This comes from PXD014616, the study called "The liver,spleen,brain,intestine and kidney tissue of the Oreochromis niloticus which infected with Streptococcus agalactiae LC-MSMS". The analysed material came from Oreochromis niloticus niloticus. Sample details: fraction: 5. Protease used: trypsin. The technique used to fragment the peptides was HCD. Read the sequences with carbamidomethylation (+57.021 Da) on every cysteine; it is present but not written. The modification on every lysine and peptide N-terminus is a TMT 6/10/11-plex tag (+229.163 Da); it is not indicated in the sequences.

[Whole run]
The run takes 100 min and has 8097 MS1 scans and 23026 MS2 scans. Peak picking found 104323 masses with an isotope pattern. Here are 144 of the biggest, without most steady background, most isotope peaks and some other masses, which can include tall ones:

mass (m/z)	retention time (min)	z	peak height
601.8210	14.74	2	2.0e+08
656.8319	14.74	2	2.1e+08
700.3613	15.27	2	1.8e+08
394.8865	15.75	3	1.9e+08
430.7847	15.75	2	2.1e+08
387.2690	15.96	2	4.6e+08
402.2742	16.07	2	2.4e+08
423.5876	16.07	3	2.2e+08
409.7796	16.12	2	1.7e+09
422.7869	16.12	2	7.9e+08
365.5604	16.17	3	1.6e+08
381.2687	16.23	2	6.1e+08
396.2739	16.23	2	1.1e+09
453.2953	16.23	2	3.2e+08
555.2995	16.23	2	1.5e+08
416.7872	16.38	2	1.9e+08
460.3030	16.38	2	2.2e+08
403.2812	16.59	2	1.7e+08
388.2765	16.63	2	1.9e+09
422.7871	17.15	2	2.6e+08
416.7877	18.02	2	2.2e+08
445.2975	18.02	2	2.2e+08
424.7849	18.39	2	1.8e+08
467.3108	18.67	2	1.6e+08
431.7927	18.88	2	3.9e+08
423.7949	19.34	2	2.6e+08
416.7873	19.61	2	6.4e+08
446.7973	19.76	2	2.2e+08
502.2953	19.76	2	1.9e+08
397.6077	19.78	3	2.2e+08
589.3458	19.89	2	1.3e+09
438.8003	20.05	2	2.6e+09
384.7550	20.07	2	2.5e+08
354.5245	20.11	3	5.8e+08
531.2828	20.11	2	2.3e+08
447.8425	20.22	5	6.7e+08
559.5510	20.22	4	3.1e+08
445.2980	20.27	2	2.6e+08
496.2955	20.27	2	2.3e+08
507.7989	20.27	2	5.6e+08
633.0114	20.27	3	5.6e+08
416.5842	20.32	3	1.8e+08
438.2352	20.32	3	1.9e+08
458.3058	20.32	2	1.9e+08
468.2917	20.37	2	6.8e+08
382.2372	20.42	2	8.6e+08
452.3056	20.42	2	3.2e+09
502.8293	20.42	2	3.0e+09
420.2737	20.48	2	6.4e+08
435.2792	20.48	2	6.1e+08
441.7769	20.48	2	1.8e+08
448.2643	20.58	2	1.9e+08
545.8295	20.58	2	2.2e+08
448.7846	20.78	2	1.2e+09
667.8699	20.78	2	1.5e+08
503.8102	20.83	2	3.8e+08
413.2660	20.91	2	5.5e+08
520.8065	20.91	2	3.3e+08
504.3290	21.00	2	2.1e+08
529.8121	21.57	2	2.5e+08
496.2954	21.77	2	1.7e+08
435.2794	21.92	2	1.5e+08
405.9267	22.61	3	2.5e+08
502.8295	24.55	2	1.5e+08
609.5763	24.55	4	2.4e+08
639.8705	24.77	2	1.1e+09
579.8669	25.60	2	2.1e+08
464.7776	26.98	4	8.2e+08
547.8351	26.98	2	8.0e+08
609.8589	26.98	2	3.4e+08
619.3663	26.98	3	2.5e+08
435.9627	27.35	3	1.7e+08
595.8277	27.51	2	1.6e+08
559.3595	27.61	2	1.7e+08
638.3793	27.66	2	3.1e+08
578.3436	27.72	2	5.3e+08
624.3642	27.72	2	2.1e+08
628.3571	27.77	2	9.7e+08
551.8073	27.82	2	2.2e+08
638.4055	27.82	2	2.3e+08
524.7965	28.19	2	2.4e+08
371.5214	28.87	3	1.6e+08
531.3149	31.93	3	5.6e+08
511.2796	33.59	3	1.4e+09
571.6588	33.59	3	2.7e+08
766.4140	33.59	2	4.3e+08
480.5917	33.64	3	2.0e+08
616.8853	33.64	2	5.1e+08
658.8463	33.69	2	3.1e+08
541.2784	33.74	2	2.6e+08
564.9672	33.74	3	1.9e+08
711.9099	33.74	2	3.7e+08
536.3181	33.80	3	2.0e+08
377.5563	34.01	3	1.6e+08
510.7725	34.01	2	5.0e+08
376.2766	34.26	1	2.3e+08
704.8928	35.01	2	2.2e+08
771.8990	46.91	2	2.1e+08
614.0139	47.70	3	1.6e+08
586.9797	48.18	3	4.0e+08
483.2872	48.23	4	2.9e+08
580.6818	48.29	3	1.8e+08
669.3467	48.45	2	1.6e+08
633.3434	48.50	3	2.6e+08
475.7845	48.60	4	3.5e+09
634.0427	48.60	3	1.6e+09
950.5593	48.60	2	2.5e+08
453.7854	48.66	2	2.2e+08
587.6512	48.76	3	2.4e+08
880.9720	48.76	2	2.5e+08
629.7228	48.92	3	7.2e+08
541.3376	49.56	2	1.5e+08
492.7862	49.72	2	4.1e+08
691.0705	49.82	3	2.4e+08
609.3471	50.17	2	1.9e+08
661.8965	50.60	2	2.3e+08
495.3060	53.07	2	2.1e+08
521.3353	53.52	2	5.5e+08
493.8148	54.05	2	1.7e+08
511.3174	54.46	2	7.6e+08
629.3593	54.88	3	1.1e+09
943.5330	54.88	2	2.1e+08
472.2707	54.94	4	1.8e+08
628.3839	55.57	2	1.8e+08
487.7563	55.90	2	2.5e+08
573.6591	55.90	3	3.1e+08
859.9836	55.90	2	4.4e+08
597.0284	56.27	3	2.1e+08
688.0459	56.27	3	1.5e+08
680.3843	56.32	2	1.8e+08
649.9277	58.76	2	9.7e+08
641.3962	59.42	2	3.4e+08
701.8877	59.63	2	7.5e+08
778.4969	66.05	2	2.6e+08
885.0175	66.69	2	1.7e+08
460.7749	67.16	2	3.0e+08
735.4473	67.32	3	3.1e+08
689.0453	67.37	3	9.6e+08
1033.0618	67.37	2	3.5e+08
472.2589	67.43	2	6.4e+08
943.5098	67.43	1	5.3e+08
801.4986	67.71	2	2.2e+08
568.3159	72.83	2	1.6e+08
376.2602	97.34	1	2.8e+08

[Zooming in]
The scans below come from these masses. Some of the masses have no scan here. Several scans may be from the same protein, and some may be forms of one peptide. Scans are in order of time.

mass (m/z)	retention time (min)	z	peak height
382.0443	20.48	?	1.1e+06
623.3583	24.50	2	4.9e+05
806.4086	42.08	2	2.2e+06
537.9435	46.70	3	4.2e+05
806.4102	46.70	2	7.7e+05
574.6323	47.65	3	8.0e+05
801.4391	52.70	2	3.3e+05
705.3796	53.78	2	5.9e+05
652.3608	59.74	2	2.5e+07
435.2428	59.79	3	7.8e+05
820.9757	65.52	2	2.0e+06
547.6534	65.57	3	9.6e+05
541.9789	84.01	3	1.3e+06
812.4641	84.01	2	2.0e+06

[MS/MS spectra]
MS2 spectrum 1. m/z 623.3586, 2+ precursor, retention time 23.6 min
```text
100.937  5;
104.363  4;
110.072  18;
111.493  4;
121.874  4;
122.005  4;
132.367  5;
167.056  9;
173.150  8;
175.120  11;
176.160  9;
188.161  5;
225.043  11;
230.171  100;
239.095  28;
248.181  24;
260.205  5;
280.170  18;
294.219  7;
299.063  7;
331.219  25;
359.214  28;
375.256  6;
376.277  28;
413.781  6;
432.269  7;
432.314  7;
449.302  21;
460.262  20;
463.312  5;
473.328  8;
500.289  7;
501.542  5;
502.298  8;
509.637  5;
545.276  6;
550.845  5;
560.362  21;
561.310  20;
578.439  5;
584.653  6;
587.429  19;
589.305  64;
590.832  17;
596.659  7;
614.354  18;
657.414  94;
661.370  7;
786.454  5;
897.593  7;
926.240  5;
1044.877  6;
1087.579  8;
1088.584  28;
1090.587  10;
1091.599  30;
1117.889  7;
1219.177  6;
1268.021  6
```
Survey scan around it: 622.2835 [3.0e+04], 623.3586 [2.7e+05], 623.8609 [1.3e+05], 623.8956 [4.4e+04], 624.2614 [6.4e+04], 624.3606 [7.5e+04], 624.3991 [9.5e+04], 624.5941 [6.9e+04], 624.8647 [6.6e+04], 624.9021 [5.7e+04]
Plausible peptides:
1) ETEPPSK (confidence 90%)
Marked peaks: whole tag 230.171, a1 331.219, b1 359.214, y1 376.277, a2 432.269, b2 460.262, y2 463.312, y3 560.362, a3 561.310, b3 589.305, parent-H2O^2 614.354, y4 657.414, y5 786.454

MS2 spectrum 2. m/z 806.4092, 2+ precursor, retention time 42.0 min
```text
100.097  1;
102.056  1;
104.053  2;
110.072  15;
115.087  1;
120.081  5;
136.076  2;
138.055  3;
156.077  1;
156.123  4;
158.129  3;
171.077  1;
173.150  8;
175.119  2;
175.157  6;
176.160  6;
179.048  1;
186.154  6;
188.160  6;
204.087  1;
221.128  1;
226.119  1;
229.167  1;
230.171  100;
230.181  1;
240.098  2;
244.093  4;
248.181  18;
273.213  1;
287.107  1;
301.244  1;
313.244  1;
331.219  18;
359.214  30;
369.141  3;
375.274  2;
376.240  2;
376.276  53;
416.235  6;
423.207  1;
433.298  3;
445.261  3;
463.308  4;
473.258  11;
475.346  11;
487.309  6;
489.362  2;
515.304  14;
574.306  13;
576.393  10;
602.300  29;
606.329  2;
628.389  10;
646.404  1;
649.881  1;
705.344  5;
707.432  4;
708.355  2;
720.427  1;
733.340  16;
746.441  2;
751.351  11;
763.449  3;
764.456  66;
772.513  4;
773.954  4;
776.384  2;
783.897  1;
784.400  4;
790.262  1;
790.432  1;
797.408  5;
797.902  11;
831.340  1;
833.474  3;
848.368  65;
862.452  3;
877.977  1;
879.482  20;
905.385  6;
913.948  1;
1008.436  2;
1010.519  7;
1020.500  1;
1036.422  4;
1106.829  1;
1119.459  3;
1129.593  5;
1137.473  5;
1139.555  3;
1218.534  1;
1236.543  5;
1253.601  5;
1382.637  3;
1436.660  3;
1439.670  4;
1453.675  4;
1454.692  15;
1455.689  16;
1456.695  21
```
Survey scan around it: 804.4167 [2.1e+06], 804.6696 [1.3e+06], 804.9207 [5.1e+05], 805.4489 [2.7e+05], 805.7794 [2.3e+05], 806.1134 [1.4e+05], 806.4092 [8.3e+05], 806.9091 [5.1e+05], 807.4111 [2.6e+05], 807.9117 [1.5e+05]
Plausible peptides:
1) ENEMN[+0.9840]GMTVK (confidence 99%)
Marked peaks: imm. E 102.056, imm. M 104.053, whole tag 230.171, internal NE 244.093, a1 331.219, b1 359.214, y1 376.276, a2 445.261, b2 473.258, y2 475.346, a3 574.306, y3 576.393, b3 602.300, a4 705.344, y4 707.432, b4 733.340, y5-H2O 746.441, y5 764.456, parent-H2O^2 797.408, parent-NH3^2 797.902, b5-NH3 831.340, b5 848.368, y6-NH3 862.452, y6 879.482, b6 905.385, a7 1008.436, y7 1010.519, b7 1036.422, b8-H2O 1119.459, b8 1137.473, y8 1139.555, b9-H2O 1218.534, b9 1236.543, y9 1253.601

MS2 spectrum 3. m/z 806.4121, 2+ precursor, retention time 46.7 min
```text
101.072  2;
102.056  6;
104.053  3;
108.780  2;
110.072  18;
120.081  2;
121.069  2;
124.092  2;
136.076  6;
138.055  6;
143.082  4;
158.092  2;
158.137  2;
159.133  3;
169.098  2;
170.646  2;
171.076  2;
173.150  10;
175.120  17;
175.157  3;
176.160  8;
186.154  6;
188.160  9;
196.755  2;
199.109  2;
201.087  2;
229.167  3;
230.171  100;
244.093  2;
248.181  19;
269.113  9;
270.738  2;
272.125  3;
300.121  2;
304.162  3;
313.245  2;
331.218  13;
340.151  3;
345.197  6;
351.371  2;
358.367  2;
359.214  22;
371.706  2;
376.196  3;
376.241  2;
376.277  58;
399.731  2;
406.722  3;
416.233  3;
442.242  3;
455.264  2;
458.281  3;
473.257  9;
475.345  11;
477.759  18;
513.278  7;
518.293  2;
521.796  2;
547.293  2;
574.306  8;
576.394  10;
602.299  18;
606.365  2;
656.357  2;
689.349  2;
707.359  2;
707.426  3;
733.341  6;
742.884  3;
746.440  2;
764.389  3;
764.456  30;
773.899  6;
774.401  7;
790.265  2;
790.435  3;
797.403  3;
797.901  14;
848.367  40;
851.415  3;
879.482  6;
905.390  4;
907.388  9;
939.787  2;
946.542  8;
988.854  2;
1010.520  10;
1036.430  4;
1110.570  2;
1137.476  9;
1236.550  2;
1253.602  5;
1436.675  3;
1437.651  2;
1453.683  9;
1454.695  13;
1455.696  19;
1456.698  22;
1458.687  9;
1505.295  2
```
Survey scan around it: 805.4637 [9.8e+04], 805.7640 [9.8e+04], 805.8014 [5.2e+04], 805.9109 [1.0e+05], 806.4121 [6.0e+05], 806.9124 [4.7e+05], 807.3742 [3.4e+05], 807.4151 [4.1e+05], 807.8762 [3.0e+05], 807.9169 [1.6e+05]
Same precursor as scan 2, but 5 min later. Shared peaks include that scan's b9, y1, y2, y3, y5, y6, y7 and y9.
Plausible peptides:
1) ENEMN[+0.9840]GMTVK (confidence 99%)
Marked peaks: imm. E 102.056, imm. M 104.053, whole tag 230.171, a1 331.218, b1 359.214, y1 376.277, b2 473.257, y2 475.345, a3 574.306, y3 576.394, b3 602.299, b4 733.341, y5-H2O 746.440, y5 764.456, parent-H2O^2 797.403, parent-NH3^2 797.901, b5 848.367, y6 879.482, b6 905.390, y7 1010.520, b7 1036.430, b8 1137.476, b9 1236.550, y9 1253.602

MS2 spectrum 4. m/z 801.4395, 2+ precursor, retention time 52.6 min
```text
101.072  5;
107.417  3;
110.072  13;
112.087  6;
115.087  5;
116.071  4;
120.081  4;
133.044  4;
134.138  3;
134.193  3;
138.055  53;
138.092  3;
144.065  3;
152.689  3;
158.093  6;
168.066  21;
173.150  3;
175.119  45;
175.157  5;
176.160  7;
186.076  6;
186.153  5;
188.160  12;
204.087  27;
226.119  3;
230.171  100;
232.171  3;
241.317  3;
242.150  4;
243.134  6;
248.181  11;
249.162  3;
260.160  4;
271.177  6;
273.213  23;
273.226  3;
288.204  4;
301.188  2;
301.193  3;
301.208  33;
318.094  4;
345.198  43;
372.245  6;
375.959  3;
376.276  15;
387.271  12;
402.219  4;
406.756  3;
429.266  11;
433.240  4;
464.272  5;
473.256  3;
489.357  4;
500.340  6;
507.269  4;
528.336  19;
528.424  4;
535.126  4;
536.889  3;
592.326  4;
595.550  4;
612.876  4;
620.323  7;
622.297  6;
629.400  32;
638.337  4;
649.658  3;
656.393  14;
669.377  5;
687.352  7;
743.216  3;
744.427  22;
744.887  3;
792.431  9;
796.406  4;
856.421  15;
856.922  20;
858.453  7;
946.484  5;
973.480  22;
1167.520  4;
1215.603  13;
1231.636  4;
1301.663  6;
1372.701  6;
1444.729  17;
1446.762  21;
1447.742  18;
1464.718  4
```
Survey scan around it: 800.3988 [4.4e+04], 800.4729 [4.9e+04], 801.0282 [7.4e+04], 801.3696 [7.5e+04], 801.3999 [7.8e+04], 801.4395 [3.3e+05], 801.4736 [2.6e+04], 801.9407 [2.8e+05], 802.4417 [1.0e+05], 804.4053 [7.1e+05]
Plausible peptides:
1) AAGVQSDDLEVLR (confidence 99%)
Marked peaks: imm. Q 101.072, imm. R-NH3 112.087, y1-NH3 158.093, y1 175.119, whole tag 230.171, y2-NH3 271.177, a1 273.213, y2 288.204, b1 301.208, internal SDD 318.094, b2 372.245, y3 387.271, b3 429.266, a4 500.340, b4 528.336, y5 629.400, b5 656.393, y6 744.427, parent-H2O^2 792.431, b7 858.453, y8 946.484, b8 973.480, b10 1215.603, y12 1301.663

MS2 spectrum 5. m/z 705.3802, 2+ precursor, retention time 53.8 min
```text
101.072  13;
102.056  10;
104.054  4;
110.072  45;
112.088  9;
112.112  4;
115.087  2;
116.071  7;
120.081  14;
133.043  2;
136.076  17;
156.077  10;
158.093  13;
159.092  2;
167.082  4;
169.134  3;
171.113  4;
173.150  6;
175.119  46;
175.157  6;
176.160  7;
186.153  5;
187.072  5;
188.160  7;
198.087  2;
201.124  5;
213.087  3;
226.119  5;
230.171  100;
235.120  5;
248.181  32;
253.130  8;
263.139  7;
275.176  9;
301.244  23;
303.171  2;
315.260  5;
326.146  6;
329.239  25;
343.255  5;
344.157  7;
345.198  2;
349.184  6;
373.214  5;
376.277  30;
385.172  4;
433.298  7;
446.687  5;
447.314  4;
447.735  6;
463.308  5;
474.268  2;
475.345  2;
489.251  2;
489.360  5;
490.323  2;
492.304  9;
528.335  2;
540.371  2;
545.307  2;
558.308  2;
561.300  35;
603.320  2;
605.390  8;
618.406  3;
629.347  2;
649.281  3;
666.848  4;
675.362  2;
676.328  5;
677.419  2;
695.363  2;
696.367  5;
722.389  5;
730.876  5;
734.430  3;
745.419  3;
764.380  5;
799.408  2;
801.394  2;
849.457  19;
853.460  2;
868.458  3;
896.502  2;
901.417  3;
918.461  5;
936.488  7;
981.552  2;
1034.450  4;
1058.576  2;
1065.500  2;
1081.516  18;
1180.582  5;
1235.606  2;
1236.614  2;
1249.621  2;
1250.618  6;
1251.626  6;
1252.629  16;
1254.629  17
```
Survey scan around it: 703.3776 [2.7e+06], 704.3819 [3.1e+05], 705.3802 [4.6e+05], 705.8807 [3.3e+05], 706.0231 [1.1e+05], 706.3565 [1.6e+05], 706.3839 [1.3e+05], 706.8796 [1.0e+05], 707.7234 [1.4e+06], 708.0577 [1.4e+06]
Plausible peptides:
1) VYIEDSLGER (confidence 99%)
Marked peaks: imm. E 102.056, imm. R-NH3 112.088, imm. Y 136.076, y1-NH3 158.093, y1 175.119, whole tag 230.171, a1 301.244, b1 329.239, y3-NH3 344.157, y4 474.268, b2 492.304, y5 561.300, b3 605.390, y6 676.328, parent-H2O^2 696.367, b4 734.430, b5 849.457, y8 918.461, b6 936.488, y9 1081.516

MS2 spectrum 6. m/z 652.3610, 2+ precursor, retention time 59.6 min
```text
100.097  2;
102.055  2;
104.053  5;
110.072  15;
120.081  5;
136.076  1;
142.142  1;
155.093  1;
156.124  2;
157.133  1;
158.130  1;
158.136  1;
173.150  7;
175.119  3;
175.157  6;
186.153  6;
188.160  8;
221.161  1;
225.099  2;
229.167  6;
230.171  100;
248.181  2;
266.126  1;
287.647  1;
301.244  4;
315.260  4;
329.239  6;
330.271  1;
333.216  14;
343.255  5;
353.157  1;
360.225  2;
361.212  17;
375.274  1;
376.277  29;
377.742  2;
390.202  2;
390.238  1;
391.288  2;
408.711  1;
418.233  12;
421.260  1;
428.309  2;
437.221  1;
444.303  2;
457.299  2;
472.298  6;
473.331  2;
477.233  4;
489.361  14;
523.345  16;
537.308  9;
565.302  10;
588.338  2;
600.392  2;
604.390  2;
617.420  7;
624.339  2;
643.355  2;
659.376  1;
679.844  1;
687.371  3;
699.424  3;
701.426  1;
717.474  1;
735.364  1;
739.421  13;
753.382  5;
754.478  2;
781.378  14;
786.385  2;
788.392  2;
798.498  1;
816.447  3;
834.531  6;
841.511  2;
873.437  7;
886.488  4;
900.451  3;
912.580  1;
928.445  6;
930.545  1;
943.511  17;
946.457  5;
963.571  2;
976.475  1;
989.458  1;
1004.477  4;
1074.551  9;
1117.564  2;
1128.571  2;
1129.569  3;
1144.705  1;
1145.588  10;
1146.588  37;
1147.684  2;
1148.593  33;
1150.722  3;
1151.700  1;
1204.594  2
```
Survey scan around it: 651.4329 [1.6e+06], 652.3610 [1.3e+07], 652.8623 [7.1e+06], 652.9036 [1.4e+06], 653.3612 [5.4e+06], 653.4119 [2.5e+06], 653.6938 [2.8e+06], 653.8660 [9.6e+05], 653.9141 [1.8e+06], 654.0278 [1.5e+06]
Plausible peptides:
1) MGFSEFK (confidence 95%)
Marked peaks: imm. E 102.055, imm. M 104.053, imm. F 120.081, whole tag 230.171, a1 333.216, b1 361.212, y1 376.277, a2 390.238, b2 418.233, y2 523.345, a3 537.308, b3 565.302, parent-H2O^2 643.355, y4 739.421, a5 753.382, b5 781.378, y5 886.488, a6 900.451, b6 928.445, y6 943.511

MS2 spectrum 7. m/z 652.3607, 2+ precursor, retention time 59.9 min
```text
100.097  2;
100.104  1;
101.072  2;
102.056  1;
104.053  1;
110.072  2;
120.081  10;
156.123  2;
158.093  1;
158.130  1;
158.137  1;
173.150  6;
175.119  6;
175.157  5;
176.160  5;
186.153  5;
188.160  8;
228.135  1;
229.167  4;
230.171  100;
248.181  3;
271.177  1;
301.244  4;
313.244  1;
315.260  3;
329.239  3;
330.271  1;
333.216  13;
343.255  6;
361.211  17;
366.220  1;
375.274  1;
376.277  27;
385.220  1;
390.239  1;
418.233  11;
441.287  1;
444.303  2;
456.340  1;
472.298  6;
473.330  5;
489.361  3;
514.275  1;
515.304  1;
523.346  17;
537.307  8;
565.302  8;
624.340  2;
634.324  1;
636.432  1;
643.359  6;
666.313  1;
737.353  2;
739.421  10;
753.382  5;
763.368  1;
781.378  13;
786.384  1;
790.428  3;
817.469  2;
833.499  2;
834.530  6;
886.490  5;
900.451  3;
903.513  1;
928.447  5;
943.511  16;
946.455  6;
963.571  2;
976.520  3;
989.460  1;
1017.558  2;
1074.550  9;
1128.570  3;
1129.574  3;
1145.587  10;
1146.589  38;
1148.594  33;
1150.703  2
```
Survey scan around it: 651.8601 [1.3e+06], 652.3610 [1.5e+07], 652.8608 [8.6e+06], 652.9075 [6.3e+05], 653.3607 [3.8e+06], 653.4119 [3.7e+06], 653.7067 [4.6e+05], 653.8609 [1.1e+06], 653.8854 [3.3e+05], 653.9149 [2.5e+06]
Same precursor as scan 6 and at about the same time. Shared peaks include that scan's b3, b5, b6, y1, y2, y4, y5 and y6.
Plausible peptides:
1) MGFSEFK (confidence 95%)
Marked peaks: imm. E 102.056, imm. M 104.053, imm. F 120.081, whole tag 230.171, a1 333.216, b1 361.211, y1 376.277, a2 390.239, b2 418.233, y2 523.346, a3 537.307, b3 565.302, b4-H2O 634.324, parent-H2O^2 643.359, y4 739.421, a5 753.382, b5-H2O 763.368, b5 781.378, y5 886.490, a6 900.451, b6 928.447, y6 943.511

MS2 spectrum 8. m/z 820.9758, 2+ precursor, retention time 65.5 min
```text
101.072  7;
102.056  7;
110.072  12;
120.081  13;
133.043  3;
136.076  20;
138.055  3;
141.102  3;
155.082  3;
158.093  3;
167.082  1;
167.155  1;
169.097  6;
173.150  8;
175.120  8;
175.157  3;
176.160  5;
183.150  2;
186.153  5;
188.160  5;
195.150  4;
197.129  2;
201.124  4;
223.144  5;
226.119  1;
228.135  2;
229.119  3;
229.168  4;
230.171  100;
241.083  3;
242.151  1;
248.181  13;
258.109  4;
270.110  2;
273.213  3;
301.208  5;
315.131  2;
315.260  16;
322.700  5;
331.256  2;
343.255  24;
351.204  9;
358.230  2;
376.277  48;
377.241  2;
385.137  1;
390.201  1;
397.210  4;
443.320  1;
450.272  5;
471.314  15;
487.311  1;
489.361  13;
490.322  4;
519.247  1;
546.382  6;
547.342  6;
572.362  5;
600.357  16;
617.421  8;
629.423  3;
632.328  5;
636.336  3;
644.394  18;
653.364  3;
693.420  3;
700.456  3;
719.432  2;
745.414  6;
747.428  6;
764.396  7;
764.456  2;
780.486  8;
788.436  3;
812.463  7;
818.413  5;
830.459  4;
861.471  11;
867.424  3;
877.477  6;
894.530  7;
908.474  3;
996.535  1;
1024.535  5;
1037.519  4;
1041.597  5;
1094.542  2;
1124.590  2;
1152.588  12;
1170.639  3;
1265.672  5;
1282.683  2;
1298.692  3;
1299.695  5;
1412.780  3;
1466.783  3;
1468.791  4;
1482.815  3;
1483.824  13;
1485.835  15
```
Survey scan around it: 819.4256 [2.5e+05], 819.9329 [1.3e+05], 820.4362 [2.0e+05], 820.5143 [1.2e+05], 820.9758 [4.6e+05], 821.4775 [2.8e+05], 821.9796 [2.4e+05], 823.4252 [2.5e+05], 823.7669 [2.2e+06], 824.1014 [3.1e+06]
Plausible peptides:
1) LQEFNYQLK (confidence 99%)
Marked peaks: imm. Q 101.072, imm. E 102.056, imm. F 120.081, imm. Y 136.076, whole tag 230.171, a1 315.260, b1 343.255, y1 376.277, a2 443.320, b2 471.314, y2 489.361, a3 572.362, b3 600.357, y3 617.421, a4 719.432, b4 747.428, y4 780.486, parent-NH3^2 812.463, b5 861.471, y5 894.530, a6 996.535, b6 1024.535, y6 1041.597, a7 1124.590, b7 1152.588, y7 1170.639, b8 1265.672, y8 1298.692, y8 iso1 1299.695

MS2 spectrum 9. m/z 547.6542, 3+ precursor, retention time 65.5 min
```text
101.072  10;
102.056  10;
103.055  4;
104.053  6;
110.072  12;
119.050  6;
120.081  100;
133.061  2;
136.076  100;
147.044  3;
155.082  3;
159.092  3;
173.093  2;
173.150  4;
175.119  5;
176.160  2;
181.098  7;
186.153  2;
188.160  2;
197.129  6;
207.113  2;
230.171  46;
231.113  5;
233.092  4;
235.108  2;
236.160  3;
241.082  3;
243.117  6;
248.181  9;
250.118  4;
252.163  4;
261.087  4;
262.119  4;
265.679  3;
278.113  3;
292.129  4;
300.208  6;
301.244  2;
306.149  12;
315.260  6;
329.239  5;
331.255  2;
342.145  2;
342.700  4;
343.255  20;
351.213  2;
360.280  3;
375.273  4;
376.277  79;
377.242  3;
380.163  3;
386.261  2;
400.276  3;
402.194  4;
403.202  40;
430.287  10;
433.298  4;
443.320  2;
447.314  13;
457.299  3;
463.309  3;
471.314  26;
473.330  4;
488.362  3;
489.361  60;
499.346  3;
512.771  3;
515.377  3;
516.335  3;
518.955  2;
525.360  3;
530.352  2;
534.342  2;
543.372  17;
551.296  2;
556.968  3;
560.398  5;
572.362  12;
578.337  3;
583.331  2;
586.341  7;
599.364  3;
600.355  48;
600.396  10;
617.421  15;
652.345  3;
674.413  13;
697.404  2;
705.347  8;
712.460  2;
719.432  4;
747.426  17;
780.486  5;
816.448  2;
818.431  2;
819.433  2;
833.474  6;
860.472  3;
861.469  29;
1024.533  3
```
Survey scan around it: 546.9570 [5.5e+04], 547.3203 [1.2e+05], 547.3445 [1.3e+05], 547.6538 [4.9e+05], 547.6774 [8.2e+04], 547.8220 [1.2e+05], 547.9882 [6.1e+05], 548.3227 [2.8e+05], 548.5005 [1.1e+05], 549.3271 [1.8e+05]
The same neutral mass as scan 8, in a different charge state and at about the same time. The peaks in common include scan 8's b3, b4, b5, b6, y1, y2, y3 and y4.
Plausible peptides:
1) LQEFNYQLK (confidence 99%)
Marked peaks: imm. Q 101.072, imm. E 102.056, imm. F 120.081, imm. Y 136.076, whole tag 230.171, internal NY-CO 250.118, internal FN 262.119, internal NY 278.113, internal YQ 292.129, a1 315.260, b1 343.255, y1 376.277, a2 443.320, b2 471.314, y2 489.361, a3 572.362, b3-NH3 583.331, b3 600.355, y3-NH3 600.396, y3 617.421, a4 719.432, b4 747.426, y4 780.486, a5 833.474, b5 861.469, b6 1024.533

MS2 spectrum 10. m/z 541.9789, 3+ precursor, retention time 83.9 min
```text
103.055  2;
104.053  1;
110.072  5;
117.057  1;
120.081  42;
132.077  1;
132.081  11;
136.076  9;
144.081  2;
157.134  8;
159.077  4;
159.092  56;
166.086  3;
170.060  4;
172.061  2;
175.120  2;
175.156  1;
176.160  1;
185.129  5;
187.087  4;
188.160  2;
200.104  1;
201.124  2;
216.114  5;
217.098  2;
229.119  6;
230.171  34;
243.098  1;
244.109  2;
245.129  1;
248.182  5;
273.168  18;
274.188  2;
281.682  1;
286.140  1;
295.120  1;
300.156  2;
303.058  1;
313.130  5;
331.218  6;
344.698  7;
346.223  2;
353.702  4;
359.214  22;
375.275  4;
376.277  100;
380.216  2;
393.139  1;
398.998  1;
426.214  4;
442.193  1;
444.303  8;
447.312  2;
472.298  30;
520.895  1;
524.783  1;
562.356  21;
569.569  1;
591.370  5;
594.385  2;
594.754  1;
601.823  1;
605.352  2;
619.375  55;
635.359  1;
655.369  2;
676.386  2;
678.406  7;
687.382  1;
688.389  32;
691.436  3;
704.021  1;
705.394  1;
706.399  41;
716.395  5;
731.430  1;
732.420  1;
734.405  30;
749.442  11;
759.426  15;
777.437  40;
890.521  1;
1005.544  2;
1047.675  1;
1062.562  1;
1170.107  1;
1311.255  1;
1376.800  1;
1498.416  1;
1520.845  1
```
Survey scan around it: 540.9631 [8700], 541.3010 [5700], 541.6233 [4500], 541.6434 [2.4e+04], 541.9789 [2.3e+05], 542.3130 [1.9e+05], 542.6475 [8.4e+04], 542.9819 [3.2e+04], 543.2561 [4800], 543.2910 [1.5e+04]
Plausible peptides:
1) ELFSALN[+0.9840]GWK (confidence 99%)
Marked peaks: imm. F 120.081, internal AL-CO 157.134, internal SA 159.077, imm. W 159.092, internal AL 185.129, internal LN[+0.9840]-CO 201.124, internal GW-CO 216.114, internal LN[+0.9840] 229.119, whole tag 230.171, internal GW 244.109, y2-NH3^2 273.168, y2^2 281.682, internal LN[+0.9840]G 286.140, internal ALN[+0.9840] 300.156, a1 331.218, b1 359.214, y1 376.277, a2 444.303, b2 472.298, y2 562.356, a3 591.370, a4 678.406, b4-H2O 688.389, b4 706.399, y4-H2O 716.395, y4 734.405, a5 749.442, b5-H2O 759.426, b5 777.437, b6 890.521, b7 1005.544, b8 1062.562

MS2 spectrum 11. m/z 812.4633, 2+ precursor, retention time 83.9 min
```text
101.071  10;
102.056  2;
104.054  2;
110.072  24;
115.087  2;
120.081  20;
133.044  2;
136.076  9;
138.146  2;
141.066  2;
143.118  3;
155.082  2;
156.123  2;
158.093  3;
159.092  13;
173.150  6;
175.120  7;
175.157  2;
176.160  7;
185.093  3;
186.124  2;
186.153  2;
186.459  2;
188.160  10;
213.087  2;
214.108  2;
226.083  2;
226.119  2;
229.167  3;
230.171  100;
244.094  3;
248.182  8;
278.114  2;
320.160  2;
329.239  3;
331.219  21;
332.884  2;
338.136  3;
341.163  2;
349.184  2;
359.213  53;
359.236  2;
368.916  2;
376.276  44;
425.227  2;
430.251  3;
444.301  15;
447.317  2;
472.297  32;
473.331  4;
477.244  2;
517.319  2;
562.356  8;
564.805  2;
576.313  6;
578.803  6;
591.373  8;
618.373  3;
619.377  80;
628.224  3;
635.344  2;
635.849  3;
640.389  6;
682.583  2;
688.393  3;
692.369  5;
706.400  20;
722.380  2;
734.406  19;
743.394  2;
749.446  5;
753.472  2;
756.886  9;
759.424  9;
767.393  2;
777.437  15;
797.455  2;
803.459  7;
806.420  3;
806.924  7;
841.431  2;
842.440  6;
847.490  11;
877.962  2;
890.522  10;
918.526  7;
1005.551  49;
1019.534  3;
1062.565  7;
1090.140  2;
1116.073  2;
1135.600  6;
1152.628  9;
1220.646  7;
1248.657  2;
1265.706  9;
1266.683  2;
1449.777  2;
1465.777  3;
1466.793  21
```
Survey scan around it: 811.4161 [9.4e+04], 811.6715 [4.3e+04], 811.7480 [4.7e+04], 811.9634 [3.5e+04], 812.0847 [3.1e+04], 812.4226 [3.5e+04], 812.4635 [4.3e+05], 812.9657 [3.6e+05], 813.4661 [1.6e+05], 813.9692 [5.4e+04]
Same neutral mass as scan 10, in a different charge state and at about the same time. Recurring here: that scan's b4, b5, b6, b7, b8, y1, y2 and y4.
Plausible peptides:
1) ELFSALN[+0.9840]GWK (confidence 99%)
Marked peaks: imm. E 102.056, imm. F 120.081, imm. W 159.092, whole tag 230.171, a1 331.219, b1 359.213, y1 376.276, a2 444.301, b2 472.297, y2 562.356, a3 591.373, b4-H2O 688.393, b4 706.400, y4 734.406, a5 749.446, b5-H2O 759.424, b5 777.437, parent-H2O^2 803.459, y5 847.490, b6 890.522, y6 918.526, b7 1005.551, b8 1062.565, y8-NH3 1135.600, y8 1152.628, b9 1248.657, y9 1265.706

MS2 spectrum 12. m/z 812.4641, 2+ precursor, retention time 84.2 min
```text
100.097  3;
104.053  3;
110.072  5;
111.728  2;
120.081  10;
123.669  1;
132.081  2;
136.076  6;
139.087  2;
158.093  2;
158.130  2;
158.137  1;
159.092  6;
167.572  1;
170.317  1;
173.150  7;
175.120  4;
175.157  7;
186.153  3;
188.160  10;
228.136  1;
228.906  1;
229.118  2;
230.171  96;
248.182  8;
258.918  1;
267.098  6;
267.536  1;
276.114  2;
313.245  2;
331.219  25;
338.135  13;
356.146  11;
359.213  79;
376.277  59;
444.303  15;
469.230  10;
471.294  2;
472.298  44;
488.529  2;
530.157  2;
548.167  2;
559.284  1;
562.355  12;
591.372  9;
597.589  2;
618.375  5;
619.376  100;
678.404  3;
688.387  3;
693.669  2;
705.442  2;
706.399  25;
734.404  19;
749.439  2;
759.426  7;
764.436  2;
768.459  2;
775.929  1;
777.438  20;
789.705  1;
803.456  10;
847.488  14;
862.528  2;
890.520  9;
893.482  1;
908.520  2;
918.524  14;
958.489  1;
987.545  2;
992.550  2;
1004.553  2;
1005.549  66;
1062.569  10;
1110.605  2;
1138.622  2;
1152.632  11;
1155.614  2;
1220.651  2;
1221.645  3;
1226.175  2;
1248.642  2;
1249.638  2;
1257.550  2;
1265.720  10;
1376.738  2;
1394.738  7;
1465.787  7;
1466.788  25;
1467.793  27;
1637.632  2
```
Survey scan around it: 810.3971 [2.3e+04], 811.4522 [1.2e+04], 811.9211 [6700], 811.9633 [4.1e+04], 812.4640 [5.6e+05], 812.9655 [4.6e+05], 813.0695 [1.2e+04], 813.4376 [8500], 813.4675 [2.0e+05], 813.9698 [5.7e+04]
Same neutral mass as scan 10, in a different charge state and at about the same time. The peaks in common include that scan's b4, b5, b6, b7, b8, y1, y2 and y4.
Plausible peptides:
1) ELFSALN[+0.9840]GWK (confidence 98%)
Marked peaks: imm. F 120.081, imm. W 159.092, internal LN[+0.9840] 229.118, whole tag 230.171, a1 331.219, b1 359.213, y1 376.277, a2 444.303, b2 472.298, y2 562.355, a3 591.372, a4 678.404, b4-H2O 688.387, b4 706.399, y4 734.404, a5 749.439, b5-H2O 759.426, b5 777.438, parent-H2O^2 803.456, y5 847.488, a6 862.528, b6 890.520, y6 918.524, b7-H2O 987.545, b7 1005.549, b8 1062.569, y8 1152.632, a9 1220.651, a9 iso1 1221.645, b9 1248.642, b9 iso1 1249.638, y9 1265.720

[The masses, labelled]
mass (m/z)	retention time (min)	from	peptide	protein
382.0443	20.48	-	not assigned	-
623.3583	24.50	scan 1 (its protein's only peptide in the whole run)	ETEPPSK	RNASEH2B (rests on one peptide)
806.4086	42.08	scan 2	ENEMN[+0.9840]GMTVK	STAT1
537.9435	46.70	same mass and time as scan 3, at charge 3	ENEMN[+0.9840]GMTVK	STAT1
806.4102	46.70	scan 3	ENEMN[+0.9840]GMTVK	STAT1
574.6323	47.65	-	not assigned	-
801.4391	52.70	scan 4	AAGVQSDDLEVLR	INTS1
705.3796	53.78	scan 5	VYIEDSLGER	INTS1
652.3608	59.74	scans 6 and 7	MGFSEFK	GCA
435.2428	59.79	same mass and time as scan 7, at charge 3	MGFSEFK	GCA
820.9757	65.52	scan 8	LQEFNYQLK	STAT1
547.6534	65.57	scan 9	LQEFNYQLK	STAT1
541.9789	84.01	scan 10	ELFSALN[+0.9840]GWK	GCA
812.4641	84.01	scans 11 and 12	ELFSALN[+0.9840]GWK	GCA

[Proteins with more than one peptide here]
- Scans 2, 3, 8 and 9: 2 peptides of Signal transducer and activator of transcription (STAT1, I3K2L6). These scans cover residues 209-218 and 379-387 of its 781 residues.
- Scans 4 and 5: 2 peptides of Integrator complex subunit 1 (INTS1, I3IYJ1). These scans cover residues 228-237 and 682-694 of its 2186 residues.
- Scans 6, 7, 10, 11 and 12: 2 peptides of Grancalcin (GCA, I3KPH5). These scans cover residues 123-139 of its 240 residues.